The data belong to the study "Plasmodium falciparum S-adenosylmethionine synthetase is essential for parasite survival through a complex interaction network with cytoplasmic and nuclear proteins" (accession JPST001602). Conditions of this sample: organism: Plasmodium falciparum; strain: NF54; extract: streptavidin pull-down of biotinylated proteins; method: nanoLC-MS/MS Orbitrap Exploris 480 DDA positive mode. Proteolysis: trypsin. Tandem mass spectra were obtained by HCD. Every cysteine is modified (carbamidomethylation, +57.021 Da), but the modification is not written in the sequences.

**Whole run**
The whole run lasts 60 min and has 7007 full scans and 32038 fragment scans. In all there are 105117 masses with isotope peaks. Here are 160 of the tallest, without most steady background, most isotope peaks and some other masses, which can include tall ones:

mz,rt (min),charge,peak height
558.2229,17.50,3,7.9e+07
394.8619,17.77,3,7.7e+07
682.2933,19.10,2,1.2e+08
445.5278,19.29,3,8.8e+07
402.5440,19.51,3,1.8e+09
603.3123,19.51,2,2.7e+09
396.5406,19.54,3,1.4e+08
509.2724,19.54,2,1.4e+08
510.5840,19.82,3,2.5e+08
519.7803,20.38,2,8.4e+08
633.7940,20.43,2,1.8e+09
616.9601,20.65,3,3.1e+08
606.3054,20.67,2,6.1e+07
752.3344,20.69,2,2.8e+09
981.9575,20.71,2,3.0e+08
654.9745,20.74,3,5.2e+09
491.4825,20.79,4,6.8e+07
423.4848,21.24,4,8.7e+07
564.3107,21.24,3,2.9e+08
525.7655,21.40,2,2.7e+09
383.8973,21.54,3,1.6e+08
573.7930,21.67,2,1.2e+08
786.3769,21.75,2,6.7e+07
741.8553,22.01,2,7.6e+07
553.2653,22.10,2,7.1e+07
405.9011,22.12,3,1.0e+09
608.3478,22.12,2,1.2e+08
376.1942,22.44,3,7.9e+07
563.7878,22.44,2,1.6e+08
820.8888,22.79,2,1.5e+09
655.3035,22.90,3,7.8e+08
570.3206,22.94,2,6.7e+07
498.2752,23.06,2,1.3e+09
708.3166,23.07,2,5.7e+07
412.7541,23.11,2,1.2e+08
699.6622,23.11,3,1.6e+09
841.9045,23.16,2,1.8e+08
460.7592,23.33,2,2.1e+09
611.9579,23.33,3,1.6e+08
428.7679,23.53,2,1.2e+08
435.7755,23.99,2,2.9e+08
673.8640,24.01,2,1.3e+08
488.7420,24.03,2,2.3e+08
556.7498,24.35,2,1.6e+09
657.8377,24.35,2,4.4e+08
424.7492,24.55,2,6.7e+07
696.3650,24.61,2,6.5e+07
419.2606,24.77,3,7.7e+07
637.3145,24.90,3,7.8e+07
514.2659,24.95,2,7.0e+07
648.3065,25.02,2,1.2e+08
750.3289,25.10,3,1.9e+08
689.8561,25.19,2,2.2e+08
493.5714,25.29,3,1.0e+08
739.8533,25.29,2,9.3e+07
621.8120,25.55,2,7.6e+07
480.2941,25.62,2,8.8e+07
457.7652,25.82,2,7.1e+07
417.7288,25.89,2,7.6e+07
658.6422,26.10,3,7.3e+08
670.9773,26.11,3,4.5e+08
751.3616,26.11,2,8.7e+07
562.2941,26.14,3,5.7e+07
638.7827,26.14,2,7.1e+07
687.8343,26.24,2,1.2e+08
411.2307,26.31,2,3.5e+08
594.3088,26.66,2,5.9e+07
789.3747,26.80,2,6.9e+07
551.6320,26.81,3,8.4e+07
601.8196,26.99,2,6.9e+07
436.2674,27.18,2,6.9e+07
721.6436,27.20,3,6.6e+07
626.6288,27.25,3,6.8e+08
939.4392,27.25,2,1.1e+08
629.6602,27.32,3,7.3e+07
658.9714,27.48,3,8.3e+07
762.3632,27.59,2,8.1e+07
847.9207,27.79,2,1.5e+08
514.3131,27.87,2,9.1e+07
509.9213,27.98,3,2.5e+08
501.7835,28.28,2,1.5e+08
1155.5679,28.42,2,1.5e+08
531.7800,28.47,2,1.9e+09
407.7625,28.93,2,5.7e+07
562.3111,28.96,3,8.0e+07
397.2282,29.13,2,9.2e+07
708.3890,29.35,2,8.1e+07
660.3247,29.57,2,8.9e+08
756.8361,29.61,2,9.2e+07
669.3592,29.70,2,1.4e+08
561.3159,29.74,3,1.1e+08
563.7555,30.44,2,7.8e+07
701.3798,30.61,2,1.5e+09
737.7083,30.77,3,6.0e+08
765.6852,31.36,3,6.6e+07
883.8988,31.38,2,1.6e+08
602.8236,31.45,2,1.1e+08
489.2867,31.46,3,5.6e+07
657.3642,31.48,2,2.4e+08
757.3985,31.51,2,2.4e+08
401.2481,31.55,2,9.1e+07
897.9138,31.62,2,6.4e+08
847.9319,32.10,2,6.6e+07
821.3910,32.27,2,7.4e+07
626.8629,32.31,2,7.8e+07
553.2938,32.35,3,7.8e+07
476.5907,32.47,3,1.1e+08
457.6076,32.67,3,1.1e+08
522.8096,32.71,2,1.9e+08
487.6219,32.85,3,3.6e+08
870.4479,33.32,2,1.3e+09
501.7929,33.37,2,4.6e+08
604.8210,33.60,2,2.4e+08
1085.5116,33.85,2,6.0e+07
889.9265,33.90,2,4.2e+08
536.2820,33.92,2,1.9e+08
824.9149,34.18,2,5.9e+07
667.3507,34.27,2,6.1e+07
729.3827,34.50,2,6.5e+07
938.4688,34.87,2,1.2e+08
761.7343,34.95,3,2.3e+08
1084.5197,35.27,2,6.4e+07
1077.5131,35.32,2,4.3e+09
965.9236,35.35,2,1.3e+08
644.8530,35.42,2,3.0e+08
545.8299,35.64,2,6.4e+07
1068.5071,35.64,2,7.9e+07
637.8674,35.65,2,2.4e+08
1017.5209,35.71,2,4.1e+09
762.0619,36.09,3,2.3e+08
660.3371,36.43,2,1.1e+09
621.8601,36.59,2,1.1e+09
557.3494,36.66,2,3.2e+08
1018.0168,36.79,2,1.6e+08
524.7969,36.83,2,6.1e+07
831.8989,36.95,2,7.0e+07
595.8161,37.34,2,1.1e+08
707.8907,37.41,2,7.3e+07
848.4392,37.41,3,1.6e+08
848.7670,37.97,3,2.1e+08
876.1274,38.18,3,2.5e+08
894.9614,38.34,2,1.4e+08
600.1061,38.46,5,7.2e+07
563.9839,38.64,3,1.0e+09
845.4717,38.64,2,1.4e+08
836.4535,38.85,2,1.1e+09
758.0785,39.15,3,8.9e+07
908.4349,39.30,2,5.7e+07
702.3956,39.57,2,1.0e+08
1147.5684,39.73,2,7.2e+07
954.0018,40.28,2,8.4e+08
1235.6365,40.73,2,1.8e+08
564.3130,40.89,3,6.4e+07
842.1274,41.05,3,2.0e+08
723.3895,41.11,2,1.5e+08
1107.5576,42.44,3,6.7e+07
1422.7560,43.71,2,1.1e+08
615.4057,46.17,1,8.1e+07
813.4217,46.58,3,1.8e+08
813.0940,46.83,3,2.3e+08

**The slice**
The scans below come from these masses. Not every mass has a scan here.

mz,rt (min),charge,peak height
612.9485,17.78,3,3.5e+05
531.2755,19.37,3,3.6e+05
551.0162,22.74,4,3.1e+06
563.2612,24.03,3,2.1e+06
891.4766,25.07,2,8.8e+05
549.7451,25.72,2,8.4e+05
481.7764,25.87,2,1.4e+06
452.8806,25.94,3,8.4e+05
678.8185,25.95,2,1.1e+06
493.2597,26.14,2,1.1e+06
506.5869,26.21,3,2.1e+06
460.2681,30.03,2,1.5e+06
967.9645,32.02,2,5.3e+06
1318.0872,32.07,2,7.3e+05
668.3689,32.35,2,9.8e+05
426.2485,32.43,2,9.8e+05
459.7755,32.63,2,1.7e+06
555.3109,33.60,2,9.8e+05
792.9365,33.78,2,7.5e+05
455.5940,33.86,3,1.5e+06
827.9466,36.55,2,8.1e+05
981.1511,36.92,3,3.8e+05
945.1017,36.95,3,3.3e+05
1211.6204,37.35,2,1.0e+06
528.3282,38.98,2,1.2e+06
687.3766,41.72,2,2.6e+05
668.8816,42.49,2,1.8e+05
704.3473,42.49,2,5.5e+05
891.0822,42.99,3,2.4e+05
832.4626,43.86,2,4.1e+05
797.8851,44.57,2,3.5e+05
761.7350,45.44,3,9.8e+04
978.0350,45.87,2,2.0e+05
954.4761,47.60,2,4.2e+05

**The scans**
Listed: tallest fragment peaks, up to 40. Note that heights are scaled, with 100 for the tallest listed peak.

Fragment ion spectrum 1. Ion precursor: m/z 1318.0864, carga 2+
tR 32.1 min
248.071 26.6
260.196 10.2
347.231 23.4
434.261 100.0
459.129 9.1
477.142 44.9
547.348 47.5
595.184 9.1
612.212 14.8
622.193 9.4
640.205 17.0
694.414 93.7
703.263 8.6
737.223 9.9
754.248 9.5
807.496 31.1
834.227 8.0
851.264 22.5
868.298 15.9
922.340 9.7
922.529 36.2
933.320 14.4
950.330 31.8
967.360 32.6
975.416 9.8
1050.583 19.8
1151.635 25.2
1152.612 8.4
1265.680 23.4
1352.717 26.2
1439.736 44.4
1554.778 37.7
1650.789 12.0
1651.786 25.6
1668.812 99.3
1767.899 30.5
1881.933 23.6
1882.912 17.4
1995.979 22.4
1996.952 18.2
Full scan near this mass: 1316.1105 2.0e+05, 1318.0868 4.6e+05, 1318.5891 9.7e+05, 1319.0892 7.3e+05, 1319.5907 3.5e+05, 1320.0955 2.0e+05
Match: SCNDYNNVNDSSNTQDIFISSLK (confidence 0.99)
Assignments:
248.071 b2
260.196 y2
347.231 y3
434.261 y4
459.129 b4-H2O
477.142 b4
547.348 y5
612.212 a5
622.193 b5-H2O
640.205 b5
694.414 y6
737.223 b6-NH3
754.248 b6
807.496 y7
851.264 b7-NH3
868.298 b7
922.529 y8
950.330 b8-NH3
967.360 b8
1050.583 y9
1151.635 y10
1265.680 y11
1352.717 y12
1439.736 y13
1554.778 y14
1650.789 y15-H2O
1651.786 y15-NH3
1668.812 y15
1767.899 y16
1881.933 y17
1995.979 y18

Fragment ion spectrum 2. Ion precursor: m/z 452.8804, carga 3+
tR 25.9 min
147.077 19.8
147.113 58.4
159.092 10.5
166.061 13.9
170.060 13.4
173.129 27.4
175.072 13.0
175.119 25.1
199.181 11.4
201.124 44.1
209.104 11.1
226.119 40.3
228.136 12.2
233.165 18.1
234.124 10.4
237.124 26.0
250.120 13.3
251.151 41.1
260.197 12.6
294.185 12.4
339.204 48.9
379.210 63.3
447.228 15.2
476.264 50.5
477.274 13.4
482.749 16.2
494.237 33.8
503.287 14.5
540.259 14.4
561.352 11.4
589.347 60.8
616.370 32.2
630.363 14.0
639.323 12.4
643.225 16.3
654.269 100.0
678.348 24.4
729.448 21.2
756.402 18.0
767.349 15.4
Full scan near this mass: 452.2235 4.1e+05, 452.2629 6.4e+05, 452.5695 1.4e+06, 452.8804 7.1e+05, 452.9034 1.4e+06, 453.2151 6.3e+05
Match: NYDAHFYDALK (confidence 0.90)
Assignments:
147.113 y1
250.120 a2
260.197 y2
447.228 y7++
482.749 y8++
540.259 y9++
756.402 y6
Another precursor seems to contribute: IHPQIICDGFR [z=3] - y1 175.119, b2 251.151, y3 379.210, b4 476.264, y4 494.237, b5 589.347, y5 654.269, y6 767.349

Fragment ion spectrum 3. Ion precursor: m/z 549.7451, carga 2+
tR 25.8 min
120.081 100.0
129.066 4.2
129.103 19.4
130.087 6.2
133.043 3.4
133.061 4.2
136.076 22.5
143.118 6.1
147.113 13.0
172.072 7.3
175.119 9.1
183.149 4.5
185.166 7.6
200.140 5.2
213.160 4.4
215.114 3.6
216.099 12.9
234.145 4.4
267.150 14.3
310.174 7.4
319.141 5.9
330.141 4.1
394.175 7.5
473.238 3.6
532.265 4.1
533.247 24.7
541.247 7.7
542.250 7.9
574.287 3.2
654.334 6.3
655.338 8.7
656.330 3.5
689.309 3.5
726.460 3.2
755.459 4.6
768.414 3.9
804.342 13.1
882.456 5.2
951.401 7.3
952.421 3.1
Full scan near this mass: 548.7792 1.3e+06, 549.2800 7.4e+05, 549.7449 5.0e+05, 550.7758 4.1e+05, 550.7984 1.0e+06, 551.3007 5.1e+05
Match: FFDDTYYK (confidence 0.99)
Assignments:
120.081 immonium F
129.103 y1-H2O
130.087 y1-NH3
136.076 immonium Y
147.113 y1
267.150 a2
310.174 y2
473.238 y3
574.287 y4
689.309 y5
804.342 y6
951.401 y7

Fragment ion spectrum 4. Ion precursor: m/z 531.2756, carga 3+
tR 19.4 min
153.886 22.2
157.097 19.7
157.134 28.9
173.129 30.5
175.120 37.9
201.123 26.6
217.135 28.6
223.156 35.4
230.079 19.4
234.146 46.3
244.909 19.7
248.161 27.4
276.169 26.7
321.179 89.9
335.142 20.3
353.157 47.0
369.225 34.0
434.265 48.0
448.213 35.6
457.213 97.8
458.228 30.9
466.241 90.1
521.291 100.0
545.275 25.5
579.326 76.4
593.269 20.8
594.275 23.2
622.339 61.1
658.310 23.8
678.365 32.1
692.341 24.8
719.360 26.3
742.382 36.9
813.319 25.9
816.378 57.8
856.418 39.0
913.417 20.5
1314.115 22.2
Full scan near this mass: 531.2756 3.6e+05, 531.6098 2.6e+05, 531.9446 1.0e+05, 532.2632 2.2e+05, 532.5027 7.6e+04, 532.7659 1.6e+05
Match: NTHIIYNNTSISSK (confidence 0.99)
Assignments:
173.129 int. SI-CO
201.123 int. SI
234.146 y2
321.179 y3
335.142 b3-H2O
353.157 b3
434.265 y4
466.241 b4
521.291 y5
579.326 b5
622.339 y6
719.360 y7-NH3
742.382 b6
856.418 b7

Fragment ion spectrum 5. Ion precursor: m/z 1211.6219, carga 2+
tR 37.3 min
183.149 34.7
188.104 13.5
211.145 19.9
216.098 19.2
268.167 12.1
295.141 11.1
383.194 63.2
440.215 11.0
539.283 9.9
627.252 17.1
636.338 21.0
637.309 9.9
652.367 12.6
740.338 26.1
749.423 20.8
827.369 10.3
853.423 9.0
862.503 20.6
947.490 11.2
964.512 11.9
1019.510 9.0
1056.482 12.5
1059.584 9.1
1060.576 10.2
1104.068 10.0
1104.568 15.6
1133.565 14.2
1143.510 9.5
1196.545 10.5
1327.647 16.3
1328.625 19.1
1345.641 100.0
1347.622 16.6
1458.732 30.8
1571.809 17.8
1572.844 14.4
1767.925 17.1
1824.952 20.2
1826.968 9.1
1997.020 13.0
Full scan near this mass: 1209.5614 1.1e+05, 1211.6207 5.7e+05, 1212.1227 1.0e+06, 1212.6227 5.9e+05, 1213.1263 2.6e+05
Match: FFDILQVTLETLYFYIYFS (confidence 0.60)
Assignments:
295.141 b2
440.215 int. YIY
636.338 b5
947.490 b8-NH3
964.512 b8
1059.584 b9-H2O
1060.576 b9-NH3
1327.647 y10-H2O
1345.641 y10
1458.732 y11

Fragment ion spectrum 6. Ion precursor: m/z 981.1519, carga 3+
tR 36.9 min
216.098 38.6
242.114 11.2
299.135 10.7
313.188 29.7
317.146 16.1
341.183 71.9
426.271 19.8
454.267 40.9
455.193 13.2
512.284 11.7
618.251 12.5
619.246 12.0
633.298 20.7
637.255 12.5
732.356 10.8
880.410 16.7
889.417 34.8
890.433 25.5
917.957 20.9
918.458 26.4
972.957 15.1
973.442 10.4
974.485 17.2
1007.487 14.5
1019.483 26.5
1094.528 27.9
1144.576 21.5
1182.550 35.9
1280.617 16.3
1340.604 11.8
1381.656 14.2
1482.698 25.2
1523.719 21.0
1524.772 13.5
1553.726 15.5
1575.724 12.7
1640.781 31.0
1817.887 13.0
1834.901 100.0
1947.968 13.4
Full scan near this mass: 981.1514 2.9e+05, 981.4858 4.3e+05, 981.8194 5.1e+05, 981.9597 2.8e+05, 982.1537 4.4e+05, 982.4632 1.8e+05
Match: TNTSSYPSGVIPTINNIYENTYHDIK (confidence 0.90)
Assignments:
216.098 b2
242.114 int. PSG
299.135 b3-H2O
317.146 b3
341.183 int. PSGV
454.267 int. PSGVI
512.284 y4
637.255 b6-NH3
890.433 y7
917.957 y15++
918.458 y15++ M+1
974.485 y16++
1019.483 y8
1144.576 y20++
1182.550 y9
1523.719 y12
1817.887 y15-NH3
1834.901 y15
1947.968 y16

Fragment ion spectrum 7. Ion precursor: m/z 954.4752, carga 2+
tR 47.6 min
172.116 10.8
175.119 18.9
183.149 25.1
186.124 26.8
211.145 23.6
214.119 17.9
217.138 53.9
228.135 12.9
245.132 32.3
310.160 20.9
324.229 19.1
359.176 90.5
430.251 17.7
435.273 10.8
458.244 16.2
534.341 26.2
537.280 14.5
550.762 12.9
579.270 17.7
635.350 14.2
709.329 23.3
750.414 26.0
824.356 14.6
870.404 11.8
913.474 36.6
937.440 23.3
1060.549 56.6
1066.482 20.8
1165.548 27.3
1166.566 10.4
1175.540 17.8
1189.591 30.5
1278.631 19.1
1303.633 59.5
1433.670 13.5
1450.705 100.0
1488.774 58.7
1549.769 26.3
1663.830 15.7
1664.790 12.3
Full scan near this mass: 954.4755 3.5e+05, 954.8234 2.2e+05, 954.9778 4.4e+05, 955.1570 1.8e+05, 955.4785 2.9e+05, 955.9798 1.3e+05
Match: MINVFNEFYTDVLFR (confidence 0.99)
Assignments:
175.119 y1
186.124 int. NV-CO
214.119 int. NV
217.138 a2
228.135 int. IN
245.132 b2
359.176 b3
430.251 a4
435.273 y3
458.244 b4
534.341 y4
750.414 y6
913.474 y7
1060.549 y8
1189.591 y9
1303.633 y10
1433.670 y11-NH3
1450.705 y11
1549.769 y12

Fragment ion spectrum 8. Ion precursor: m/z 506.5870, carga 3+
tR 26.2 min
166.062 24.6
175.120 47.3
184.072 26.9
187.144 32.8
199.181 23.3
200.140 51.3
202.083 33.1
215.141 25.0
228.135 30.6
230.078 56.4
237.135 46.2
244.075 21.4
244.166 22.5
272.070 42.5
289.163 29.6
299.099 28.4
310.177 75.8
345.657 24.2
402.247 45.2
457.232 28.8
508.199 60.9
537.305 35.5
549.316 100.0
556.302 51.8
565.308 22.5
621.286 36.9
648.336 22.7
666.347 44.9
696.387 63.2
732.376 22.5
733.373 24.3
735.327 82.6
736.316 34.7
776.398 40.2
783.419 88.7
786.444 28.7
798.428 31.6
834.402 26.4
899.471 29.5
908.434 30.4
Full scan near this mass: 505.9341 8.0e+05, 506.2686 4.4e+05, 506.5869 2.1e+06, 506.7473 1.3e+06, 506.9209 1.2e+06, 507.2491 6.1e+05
Match: ECVHLNVENIYK (confidence 0.90)
Assignments:
272.070 b2-H2O
310.177 y2
508.199 b4-H2O
537.305 y4
556.302 y9-H2O++
565.308 y9++
621.286 b5-H2O
648.336 y5-H2O
666.347 y5
735.327 b6-H2O
736.316 b6-NH3
834.402 b7-H2O
Another precursor seems to contribute: NDSFFINR [z=2] - y1 175.120, b2 230.078, y2 289.163, y3 402.247, y4 549.316, y5 696.387, y6 783.419

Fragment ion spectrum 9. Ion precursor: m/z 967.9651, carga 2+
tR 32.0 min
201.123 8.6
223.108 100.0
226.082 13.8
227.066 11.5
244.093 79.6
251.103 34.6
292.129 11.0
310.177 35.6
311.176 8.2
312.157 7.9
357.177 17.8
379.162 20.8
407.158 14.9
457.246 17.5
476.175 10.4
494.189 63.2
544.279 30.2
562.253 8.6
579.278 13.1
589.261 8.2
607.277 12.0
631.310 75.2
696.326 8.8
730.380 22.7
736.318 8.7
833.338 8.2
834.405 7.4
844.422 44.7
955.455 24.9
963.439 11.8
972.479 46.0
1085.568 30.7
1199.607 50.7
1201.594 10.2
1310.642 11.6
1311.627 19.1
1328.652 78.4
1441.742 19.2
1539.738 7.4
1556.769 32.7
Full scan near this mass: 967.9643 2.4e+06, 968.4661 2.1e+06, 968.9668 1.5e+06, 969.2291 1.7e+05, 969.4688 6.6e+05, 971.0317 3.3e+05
Match: SYQDIENLQNVSSFYK (confidence 0.99)
Assignments:
223.108 a2
244.093 int. QD
251.103 b2
292.129 int. YQ
310.177 y2
357.177 int. QDI
379.162 b3
407.158 int. YQD
457.246 y3
476.175 b4-H2O
494.189 b4
544.279 y4
579.278 a5
589.261 b5-H2O
607.277 b5
631.310 y5
730.380 y6
736.318 b6
833.338 b7-NH3
834.405 y14-NH3++
844.422 y7
955.455 y8-NH3
963.439 b8
972.479 y8
1085.568 y9
1199.607 y10
1310.642 y11-H2O
1311.627 y11-NH3
1328.652 y11
1441.742 y12
1539.738 y13-NH3
1556.769 y13

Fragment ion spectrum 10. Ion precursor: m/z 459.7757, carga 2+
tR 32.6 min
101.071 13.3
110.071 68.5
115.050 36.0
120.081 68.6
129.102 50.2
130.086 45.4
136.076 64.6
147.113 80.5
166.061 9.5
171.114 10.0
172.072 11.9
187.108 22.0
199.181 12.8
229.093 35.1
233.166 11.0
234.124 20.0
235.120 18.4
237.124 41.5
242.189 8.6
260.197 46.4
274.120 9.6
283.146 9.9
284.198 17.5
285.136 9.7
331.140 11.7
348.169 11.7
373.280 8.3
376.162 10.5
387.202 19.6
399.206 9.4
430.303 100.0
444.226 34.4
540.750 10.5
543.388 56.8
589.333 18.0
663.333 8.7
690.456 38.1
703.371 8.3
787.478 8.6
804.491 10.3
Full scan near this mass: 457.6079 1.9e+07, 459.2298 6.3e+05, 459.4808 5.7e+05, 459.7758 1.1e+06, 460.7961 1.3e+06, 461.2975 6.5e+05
Match: GGNFIGLLK (confidence 0.99)
Assignments:
115.050 b2
120.081 immonium F
129.102 y1-H2O
130.086 y1-NH3
147.113 y1
171.114 int. IG
172.072 int. GN
229.093 b3
260.197 y2
284.198 int. IGL
348.169 a4
373.280 y3
376.162 b4
430.303 y4
543.388 y5
690.456 y6
787.478 y7-NH3
804.491 y7

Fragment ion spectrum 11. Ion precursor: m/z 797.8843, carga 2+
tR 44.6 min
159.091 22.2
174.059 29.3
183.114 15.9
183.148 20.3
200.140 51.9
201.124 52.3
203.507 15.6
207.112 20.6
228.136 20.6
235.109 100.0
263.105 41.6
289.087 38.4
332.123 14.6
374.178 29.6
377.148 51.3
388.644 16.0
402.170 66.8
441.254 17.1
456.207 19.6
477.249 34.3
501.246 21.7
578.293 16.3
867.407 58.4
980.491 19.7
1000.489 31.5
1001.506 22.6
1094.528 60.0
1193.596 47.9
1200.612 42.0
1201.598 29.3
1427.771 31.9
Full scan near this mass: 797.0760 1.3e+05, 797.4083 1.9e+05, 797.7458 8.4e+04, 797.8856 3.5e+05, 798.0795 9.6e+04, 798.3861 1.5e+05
Match: [Acetyl]-MDIVNINFESGWK (confidence 0.99)
Assignments:
159.091 immonium W
174.059 b1
200.140 int. NI-CO
228.136 int. NI
289.087 b2
374.178 a3
402.170 b3
477.249 y4
501.246 b4
867.407 y7
980.491 y8
1094.528 y9
1193.596 y10

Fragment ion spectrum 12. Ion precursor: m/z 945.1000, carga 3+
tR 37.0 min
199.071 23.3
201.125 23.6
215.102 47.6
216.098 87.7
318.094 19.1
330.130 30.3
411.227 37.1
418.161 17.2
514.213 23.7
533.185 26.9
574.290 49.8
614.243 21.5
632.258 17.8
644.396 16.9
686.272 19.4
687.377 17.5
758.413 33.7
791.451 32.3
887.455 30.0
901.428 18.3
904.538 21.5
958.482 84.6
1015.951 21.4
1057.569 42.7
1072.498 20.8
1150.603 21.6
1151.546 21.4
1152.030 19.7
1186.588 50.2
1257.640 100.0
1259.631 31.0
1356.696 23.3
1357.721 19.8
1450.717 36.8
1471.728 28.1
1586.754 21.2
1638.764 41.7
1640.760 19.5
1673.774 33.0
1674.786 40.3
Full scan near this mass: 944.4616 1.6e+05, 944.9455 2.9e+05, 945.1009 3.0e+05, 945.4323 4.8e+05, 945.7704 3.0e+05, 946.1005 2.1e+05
Match: DVDTTGTLDNYGMGNEMDIFNNLKR (confidence 0.99)
Assignments:
215.102 b2
330.130 b3
514.213 b5-H2O
644.396 y5
791.451 y6
901.428 y15++
904.538 y7
1015.951 y17++
1072.498 y18++
1150.603 y9
1151.546 y20++
1450.717 y12
1638.764 y14
Another precursor seems to contribute: NTSDDVAEVAEALYTYK [z=2] - b2 216.098, y3 411.227, b5 533.185, y4 574.290, y6 758.413, y7 887.455, y8 958.482, y11 1257.640, y12 1356.696, y13 1471.728, y14 1586.754

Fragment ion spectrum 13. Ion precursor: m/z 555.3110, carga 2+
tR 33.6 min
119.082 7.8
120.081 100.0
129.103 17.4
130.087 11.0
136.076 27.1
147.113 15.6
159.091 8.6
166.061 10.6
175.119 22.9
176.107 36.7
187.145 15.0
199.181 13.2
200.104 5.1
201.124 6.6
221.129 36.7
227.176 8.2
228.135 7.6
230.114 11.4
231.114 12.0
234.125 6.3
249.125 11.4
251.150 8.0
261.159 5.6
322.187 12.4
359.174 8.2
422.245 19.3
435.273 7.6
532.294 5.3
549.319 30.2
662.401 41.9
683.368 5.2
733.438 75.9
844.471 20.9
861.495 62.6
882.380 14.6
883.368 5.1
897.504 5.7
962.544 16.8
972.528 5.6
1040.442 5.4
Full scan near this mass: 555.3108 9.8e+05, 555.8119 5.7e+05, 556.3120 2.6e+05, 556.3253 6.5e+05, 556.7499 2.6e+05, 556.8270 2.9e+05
Match: FTQALNLFR (confidence 0.99)
Assignments:
120.081 immonium F
175.119 y1
200.104 int. QA
221.129 a2
228.135 int. LN
230.114 int. TQ
231.114 b2-H2O
249.125 b2
261.159 int. LF
322.187 y2
359.174 b3-H2O
435.273 y3
532.294 y4-NH3
549.319 y4
662.401 y5
733.438 y6
844.471 y7-NH3
861.495 y7
962.544 y8

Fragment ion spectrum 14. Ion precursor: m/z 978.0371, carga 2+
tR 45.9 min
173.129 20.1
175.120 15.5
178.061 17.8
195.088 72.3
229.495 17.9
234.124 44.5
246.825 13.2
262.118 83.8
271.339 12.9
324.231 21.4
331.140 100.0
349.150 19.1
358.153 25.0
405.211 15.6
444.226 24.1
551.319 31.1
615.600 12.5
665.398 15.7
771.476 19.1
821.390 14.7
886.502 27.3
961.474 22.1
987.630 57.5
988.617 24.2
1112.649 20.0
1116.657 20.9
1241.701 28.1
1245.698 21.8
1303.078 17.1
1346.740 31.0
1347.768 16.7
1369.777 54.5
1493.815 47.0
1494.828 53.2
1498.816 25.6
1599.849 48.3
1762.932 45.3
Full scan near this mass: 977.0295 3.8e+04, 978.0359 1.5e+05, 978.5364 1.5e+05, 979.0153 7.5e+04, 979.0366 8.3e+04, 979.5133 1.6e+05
Match: NFSIFTEEPLLLYQIK (confidence 0.99)
Assignments:
234.124 a2
262.118 b2
331.140 b3-H2O
349.150 b3
405.211 int. LYQ
444.226 b4-H2O
551.319 y4
821.390 b7-H2O
987.630 y8
1116.657 y9
1245.698 y10
1346.740 y11
1493.815 y12
1494.828 y12 M+1

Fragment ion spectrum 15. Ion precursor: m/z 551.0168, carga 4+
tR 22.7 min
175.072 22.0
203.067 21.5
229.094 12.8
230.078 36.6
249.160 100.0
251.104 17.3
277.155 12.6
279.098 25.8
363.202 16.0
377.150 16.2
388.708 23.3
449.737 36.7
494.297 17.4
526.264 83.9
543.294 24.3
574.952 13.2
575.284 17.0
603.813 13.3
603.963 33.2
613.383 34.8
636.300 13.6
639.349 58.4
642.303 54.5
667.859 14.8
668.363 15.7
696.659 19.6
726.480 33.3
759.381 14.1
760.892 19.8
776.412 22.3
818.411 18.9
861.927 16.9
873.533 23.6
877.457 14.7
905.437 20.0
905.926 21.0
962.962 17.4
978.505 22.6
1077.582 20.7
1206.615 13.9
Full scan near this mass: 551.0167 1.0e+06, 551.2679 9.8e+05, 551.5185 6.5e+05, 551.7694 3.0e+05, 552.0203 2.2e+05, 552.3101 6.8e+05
Match: LYDSSDADKEVTTHIYSTR (confidence 0.99)
Assignments:
175.072 int. SS
203.067 int. DS
249.160 a2
251.104 int. YS
277.155 b2
279.098 int. YD
363.202 y3
388.708 y6++
526.264 y4
574.952 y15+++
575.284 y15+++ M+1
603.813 y10++
603.963 y16+++
639.349 y5
642.303 y17+++
667.859 y11++
668.363 y11++ M+1
696.659 y18+++
759.381 y6-NH3
760.892 y13++
776.412 y6
818.411 y14++
861.927 y15++
877.457 y7
905.437 y16++
962.962 y17++
978.505 y8
1077.582 y9
1206.615 y10

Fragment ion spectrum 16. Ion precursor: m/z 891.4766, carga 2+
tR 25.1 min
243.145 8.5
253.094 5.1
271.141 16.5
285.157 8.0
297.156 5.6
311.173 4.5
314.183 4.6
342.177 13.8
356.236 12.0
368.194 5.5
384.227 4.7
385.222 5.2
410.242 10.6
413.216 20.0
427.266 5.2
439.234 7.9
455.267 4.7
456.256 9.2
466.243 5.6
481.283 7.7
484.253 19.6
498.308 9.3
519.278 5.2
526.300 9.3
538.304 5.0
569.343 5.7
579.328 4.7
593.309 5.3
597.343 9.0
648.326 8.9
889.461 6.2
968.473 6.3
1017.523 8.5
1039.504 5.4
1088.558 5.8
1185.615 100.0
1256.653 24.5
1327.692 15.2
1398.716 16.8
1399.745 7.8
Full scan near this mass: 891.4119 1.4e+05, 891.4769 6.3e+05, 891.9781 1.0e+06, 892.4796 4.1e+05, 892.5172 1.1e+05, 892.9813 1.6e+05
Match: IGGGVAAAPAGAAAVETAEAK (confidence 0.99)
Assignments:
271.141 int. GGGV
285.157 b4
297.156 int. APAG
311.173 int. AAAP
368.194 int. PAGAA
384.227 b5
427.266 a6
439.234 int. PAGAAA
455.267 b6
498.308 a7
519.278 y5
526.300 b7
569.343 a8
579.328 b8-H2O
593.309 y13++
597.343 b8
648.326 y6
889.461 y9
1017.523 y11
1088.558 y12
1185.615 y13
1256.653 y14
1327.692 y15
1398.716 y16

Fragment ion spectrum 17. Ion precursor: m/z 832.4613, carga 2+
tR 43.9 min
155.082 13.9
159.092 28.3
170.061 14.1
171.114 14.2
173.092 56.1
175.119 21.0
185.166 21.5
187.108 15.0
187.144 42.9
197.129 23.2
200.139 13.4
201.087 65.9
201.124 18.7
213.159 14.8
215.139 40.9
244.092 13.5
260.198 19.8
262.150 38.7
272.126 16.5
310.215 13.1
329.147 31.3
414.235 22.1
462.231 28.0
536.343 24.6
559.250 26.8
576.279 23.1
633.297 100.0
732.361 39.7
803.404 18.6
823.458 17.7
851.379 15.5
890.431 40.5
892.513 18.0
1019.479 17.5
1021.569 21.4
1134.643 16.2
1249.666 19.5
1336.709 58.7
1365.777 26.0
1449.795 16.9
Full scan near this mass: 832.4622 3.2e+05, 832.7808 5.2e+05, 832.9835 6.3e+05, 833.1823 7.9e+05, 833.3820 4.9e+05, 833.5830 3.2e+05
Match: LTISDIENIEYILK (confidence 0.99)
Assignments:
187.144 a2
197.129 b2-H2O
215.139 b2
260.198 y2
310.215 b3-H2O
536.343 y4
823.458 prec-H2O++
892.513 y7
1021.569 y8
1134.643 y9
1249.666 y10
1336.709 y11
1449.795 y12

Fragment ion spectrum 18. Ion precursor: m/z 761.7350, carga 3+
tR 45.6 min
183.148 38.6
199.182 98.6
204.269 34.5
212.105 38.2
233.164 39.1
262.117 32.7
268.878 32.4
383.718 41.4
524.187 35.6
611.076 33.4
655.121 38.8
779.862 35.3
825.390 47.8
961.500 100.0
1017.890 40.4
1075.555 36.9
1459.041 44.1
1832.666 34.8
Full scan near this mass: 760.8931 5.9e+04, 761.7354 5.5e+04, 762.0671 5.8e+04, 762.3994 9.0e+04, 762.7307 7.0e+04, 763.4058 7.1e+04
Match: unassigned

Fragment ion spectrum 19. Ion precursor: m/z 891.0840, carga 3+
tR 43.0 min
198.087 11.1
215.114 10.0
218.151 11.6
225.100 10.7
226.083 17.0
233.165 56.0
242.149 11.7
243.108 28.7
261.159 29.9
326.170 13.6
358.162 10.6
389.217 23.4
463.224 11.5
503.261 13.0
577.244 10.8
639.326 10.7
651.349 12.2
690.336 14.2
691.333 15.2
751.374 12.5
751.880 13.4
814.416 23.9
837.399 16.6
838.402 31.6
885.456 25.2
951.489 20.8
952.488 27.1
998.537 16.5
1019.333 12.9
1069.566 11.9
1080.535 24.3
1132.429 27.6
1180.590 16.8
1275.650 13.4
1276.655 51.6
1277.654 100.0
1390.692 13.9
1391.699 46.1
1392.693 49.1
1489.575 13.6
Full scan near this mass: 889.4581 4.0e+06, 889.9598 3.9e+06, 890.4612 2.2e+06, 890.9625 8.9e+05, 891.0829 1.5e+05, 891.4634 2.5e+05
Match: SDIMHCCDIIEDIAIAYGYGNIK (confidence 0.90)
Assignments:
326.170 y6++
651.349 y6
814.416 y7
885.456 y8
998.537 y9
1019.333 b8
1069.566 y10
1132.429 b9
1489.575 b12

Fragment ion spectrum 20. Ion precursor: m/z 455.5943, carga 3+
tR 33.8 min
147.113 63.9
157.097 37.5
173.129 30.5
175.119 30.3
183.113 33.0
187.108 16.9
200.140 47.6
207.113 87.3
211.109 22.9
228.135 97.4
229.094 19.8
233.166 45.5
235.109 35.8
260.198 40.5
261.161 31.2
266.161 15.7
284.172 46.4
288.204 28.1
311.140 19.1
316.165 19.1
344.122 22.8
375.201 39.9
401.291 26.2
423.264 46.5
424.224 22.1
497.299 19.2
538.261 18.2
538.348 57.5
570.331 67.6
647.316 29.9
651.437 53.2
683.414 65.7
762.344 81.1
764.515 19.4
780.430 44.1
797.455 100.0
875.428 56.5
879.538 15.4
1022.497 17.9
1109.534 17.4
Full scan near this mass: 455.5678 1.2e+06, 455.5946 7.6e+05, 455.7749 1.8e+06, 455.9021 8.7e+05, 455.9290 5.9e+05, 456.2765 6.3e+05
Match: GSLNNDIIHLLR (confidence 0.99)
Assignments:
175.119 y1
261.161 y4-NH3++
288.204 y2
401.291 y3
497.299 y8++
538.348 y4
651.437 y5
764.515 y6
879.538 y7
Another precursor seems to contribute: GVVSFIDSFEHK [z=3] - y1 147.113, b2 157.097, y2 284.172, y5 647.316, y6 762.344, y7 875.428, y8 1022.497, y9 1109.534

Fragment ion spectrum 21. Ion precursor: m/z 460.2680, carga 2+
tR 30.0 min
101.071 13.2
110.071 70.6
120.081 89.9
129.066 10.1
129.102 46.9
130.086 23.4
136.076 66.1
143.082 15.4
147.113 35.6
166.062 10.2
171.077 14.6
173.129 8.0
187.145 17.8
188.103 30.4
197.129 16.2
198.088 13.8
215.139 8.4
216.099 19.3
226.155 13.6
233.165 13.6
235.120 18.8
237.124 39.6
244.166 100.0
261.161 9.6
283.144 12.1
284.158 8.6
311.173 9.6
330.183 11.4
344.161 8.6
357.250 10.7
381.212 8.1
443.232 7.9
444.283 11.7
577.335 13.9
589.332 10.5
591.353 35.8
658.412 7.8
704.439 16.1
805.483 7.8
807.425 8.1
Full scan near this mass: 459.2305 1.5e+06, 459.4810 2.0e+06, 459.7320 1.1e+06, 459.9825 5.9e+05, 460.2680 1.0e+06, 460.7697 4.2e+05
Match: NTIFSIPK (confidence 0.99)
Assignments:
120.081 immonium F
129.102 y1-H2O
130.086 y1-NH3
147.113 y1
187.145 int. TI-CO
188.103 a2
197.129 int. TI-H2O
198.088 b2-H2O
215.139 int. TI
216.099 b2
226.155 y2-H2O
233.165 int. IF-CO
244.166 y2
261.161 int. IF
311.173 b3-H2O
357.250 y3
444.283 y4
591.353 y5
704.439 y6
805.483 y7

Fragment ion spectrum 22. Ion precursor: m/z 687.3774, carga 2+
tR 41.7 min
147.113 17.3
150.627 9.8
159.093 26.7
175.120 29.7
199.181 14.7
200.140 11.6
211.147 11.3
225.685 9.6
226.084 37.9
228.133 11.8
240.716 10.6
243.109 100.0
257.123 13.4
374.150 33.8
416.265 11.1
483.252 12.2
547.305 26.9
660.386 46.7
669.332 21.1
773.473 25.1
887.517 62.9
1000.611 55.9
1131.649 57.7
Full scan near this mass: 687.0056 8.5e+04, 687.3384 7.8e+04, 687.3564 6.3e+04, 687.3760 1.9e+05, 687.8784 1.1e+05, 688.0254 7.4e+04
Match: NQMLNILMQLR (confidence 0.99)
Assignments:
175.120 y1
200.140 int. LN-CO
226.084 b2-NH3
228.133 int. LN
243.109 b2
374.150 b3
416.265 y3
547.305 y4
660.386 y5
773.473 y6
887.517 y7
1000.611 y8
1131.649 y9

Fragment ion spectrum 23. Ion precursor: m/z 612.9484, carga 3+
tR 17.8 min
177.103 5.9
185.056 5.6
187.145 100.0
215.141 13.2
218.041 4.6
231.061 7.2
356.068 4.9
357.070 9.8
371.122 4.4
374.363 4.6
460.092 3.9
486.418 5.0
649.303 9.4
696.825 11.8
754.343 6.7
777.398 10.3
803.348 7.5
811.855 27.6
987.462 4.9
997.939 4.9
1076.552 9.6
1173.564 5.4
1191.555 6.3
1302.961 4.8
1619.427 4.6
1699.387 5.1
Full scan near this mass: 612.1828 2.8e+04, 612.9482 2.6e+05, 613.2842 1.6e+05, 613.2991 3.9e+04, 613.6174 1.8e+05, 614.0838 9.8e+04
Match: TLDDSNDGELKEQNMK (confidence 0.90)
Assignments:
187.145 a2
215.141 b2
231.061 int. DD
649.303 y5
696.825 y12++
754.343 y13++
777.398 y6
803.348 y14-NH3++
811.855 y14++
1076.552 y9
1173.564 y10-H2O

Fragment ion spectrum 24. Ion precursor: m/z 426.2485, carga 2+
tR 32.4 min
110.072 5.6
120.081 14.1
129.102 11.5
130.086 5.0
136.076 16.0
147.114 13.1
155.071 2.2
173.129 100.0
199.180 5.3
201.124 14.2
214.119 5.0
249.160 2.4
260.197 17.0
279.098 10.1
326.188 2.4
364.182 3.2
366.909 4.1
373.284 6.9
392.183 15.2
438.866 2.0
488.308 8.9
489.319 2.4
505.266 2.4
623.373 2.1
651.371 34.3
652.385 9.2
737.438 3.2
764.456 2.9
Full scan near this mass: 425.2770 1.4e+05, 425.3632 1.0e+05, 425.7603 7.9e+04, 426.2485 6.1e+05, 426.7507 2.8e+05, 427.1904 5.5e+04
Match: SLYDILK (confidence 0.98)
Assignments:
129.102 y1-H2O
130.086 y1-NH3
136.076 immonium Y
147.114 y1
173.129 a2
201.124 b2
260.197 y2
279.098 int. YD
326.188 y5++
364.182 b3
373.284 y3
392.183 int. LYD
488.308 y4
505.266 int. LYDI
651.371 y5
764.456 y6

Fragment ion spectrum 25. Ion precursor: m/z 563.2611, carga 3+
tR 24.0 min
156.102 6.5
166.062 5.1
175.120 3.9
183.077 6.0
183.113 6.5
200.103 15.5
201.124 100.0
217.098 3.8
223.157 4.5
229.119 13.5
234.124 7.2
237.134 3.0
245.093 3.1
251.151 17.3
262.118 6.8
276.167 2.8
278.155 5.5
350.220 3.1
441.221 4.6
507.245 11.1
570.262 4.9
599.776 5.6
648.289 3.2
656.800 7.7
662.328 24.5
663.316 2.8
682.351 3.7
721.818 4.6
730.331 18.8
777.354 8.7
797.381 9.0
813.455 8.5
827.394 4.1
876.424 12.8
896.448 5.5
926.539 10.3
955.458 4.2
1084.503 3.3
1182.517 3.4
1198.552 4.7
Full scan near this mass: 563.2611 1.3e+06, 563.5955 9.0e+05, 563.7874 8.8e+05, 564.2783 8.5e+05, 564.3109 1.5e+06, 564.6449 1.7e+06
Match: DIFNNEQEKEYMK (confidence 0.99)
Assignments:
201.124 a2
229.119 b2
234.124 int. FN-CO
262.118 int. FN
278.155 y2
441.221 y3
570.262 y4
599.776 y9++
648.289 y10-NH3++
656.800 y10++
721.818 y11-NH3++
730.331 y11++
827.394 y6
955.458 y7
1084.503 y8
1198.552 y9
Another precursor seems to contribute: LHVDPENFR [z=2] - y1 175.120, b2 251.151, b3 350.220, y5 662.328, y6 777.354, y7 876.424

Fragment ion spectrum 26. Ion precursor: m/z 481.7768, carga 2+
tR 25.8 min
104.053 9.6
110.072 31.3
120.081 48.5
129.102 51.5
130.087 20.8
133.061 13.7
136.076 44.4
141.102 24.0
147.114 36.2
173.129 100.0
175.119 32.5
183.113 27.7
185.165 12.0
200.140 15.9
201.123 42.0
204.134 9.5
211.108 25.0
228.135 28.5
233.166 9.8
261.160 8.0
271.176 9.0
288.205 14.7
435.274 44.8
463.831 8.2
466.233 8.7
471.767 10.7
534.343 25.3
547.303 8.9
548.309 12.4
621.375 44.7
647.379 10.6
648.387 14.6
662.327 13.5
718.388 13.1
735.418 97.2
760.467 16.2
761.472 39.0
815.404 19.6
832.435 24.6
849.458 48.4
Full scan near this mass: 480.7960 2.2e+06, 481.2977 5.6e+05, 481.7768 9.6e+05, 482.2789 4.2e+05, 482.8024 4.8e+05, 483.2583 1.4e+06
Match: LNNSVFLR (confidence 0.99)
Assignments:
120.081 immonium F
175.119 y1
200.140 a2
211.108 b2-NH3
228.135 b2
233.166 int. FL-CO
261.160 int. FL
271.176 y2-NH3
288.205 y2
435.274 y3
534.343 y4
621.375 y5
718.388 y6-NH3
735.418 y6
832.435 y7-NH3
849.458 y7

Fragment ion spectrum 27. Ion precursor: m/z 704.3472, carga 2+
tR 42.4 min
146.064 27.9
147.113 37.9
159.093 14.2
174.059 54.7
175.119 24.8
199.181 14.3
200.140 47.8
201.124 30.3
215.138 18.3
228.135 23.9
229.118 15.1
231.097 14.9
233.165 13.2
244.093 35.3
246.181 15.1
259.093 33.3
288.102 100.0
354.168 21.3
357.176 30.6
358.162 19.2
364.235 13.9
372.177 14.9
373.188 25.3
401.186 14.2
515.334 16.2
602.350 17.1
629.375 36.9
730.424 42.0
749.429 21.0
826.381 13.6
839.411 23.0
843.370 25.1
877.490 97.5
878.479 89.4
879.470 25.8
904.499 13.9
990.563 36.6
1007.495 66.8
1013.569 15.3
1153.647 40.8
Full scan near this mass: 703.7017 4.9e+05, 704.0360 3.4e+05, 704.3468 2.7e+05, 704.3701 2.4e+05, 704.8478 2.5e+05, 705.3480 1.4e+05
Match: [Acetyl]-MNLEEFNELVK (confidence 0.99)
Assignments:
146.064 a1
147.113 y1
174.059 b1
246.181 y2
288.102 b2
357.176 int. NLE
373.188 a3
401.186 b3
602.350 y5
749.429 y6
878.479 y7
1007.495 y8
Another precursor seems to contribute: EEIVENEIYIFTNINIR [z=3] - y1 175.119, b2 259.093, b3 372.177, y4 515.334, y5 629.375, y6 730.424, b7 843.370, y7 877.490

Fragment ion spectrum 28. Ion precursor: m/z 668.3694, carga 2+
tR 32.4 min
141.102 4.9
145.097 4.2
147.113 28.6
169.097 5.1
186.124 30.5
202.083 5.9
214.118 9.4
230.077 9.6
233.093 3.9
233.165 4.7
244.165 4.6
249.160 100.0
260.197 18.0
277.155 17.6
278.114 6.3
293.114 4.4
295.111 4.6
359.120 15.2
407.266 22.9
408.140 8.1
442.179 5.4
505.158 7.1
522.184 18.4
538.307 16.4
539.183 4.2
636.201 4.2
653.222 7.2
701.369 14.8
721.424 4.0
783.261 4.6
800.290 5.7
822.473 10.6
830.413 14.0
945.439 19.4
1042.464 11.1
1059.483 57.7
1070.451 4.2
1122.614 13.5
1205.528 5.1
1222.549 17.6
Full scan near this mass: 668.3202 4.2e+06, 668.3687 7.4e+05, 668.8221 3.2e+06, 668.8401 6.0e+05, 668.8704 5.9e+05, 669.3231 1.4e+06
Match: NVSNVTFNLSLK (confidence 0.90)
Assignments:
147.113 y1
186.124 a2
214.118 b2
260.197 y2
721.424 y6
822.473 y7
1122.614 y10
Another precursor seems to contribute: LYNDEYMFLK [z=2] - b2 277.155, y3 407.266, y4 538.307, y5 701.369, y6 830.413, y7 945.439, y8 1059.483, y9 1222.549

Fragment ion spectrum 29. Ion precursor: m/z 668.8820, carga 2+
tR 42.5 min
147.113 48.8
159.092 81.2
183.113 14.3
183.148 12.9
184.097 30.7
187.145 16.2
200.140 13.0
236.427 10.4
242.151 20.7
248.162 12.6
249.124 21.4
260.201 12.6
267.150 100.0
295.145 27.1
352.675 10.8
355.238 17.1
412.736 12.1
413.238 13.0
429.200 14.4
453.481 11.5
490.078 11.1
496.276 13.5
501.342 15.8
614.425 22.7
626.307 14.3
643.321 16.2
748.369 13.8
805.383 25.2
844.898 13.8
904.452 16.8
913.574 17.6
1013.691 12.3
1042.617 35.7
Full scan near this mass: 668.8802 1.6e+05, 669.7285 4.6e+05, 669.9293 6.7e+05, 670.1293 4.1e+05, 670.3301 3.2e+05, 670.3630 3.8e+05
Match: FFEDAIIQIIK (confidence 0.99)
Assignments:
147.113 y1
260.201 y2
267.150 a2
295.145 b2
355.238 int. IIQ
413.238 int. DAII
429.200 int. EDAI
501.342 y4
614.425 y5
913.574 y8
1042.617 y9

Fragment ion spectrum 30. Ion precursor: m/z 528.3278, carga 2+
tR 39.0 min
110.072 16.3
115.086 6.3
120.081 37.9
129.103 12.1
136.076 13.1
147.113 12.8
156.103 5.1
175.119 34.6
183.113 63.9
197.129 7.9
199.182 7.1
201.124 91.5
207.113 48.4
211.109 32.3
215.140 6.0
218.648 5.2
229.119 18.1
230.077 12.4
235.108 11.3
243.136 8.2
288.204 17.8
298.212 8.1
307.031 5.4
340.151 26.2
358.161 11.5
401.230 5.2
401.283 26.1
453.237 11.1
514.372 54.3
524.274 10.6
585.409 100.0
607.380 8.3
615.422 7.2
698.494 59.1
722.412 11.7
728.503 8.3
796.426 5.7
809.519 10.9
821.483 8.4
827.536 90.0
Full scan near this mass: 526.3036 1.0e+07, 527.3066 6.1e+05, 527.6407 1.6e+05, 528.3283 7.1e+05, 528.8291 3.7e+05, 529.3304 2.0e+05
Match: EVELALLLR (confidence 0.95)
Assignments:
175.119 y1
201.124 a2
211.109 b2-H2O
215.140 int. EL-CO
229.119 b2
243.136 int. EL
288.204 y2
298.212 int. LAL
340.151 b3-H2O
358.161 b3
401.283 y3
453.237 b4-H2O
514.372 y4
524.274 b5-H2O
585.409 y5
698.494 y6
809.519 y7-H2O
827.536 y7

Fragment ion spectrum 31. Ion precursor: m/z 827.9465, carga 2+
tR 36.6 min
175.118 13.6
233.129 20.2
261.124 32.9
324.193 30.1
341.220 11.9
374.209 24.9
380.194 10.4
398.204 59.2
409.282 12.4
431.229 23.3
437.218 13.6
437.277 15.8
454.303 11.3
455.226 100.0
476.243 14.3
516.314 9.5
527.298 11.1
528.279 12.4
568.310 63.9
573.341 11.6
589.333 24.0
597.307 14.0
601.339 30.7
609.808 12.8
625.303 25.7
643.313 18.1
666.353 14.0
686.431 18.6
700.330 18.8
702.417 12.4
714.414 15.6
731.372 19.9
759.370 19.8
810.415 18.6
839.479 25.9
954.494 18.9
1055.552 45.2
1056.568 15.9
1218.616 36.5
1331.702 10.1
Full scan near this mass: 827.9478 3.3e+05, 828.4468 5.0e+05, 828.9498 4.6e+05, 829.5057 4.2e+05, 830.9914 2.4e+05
Match: [Gln->pyro-Glu]-QIVLYTDHIITAER (confidence 0.99)
Assignments:
175.118 y1
324.193 b3
409.282 a4
437.277 b4
476.243 y4
528.279 y9++
589.333 y5
609.808 y10++
666.353 y11++
702.417 y6
839.479 y7
954.494 y8
1055.552 y9
1218.616 y10
1331.702 y11

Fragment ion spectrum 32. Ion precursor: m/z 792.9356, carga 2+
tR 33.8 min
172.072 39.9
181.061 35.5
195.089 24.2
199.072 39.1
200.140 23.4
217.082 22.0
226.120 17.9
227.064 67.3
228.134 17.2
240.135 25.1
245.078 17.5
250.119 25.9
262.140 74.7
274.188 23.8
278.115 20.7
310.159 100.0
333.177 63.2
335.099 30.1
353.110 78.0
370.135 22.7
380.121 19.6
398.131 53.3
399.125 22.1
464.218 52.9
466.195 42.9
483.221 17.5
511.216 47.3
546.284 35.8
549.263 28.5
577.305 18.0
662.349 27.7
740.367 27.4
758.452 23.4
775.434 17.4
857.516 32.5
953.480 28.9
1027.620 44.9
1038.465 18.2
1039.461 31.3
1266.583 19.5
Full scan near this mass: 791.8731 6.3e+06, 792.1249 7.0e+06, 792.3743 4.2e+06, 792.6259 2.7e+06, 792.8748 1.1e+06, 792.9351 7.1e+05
Match: unidentified

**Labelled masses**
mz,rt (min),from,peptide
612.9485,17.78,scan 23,TLDDSNDGELKEQNMK
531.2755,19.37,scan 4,NTHIIYNNTSISSK
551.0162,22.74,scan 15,LYDSSDADKEVTTHIYSTR
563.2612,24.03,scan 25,DIFNNEQEKEYMK
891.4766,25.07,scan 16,IGGGVAAAPAGAAAVETAEAK
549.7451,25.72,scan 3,FFDDTYYK
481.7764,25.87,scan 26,LNNSVFLR
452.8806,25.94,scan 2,NYDAHFYDALK
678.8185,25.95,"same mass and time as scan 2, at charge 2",NYDAHFYDALK
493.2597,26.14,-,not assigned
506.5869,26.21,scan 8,ECVHLNVENIYK
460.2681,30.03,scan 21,NTIFSIPK
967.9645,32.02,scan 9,SYQDIENLQNVSSFYK
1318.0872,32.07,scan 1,SCNDYNNVNDSSNTQDIFISSLK
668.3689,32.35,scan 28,NVSNVTFNLSLK
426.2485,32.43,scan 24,SLYDILK
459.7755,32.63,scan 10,GGNFIGLLK
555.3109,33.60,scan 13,FTQALNLFR
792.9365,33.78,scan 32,not assigned
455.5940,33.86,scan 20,GSLNNDIIHLLR
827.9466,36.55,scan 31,[Gln->pyro-Glu]-QIVLYTDHIITAER
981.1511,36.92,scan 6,TNTSSYPSGVIPTINNIYENTYHDIK
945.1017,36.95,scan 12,DVDTTGTLDNYGMGNEMDIFNNLKR
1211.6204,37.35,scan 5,FFDILQVTLETLYFYIYFS (uncertain)
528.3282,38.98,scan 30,EVELALLLR
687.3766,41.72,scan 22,NQMLNILMQLR
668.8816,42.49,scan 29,FFEDAIIQIIK
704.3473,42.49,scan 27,[Acetyl]-MNLEEFNELVK
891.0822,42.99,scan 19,SDIMHCCDIIEDIAIAYGYGNIK
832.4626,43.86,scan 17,LTISDIENIEYILK
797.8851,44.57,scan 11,[Acetyl]-MDIVNINFESGWK
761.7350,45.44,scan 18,not assigned
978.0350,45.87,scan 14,NFSIFTEEPLLLYQIK
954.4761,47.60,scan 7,MINVFNEFYTDVLFR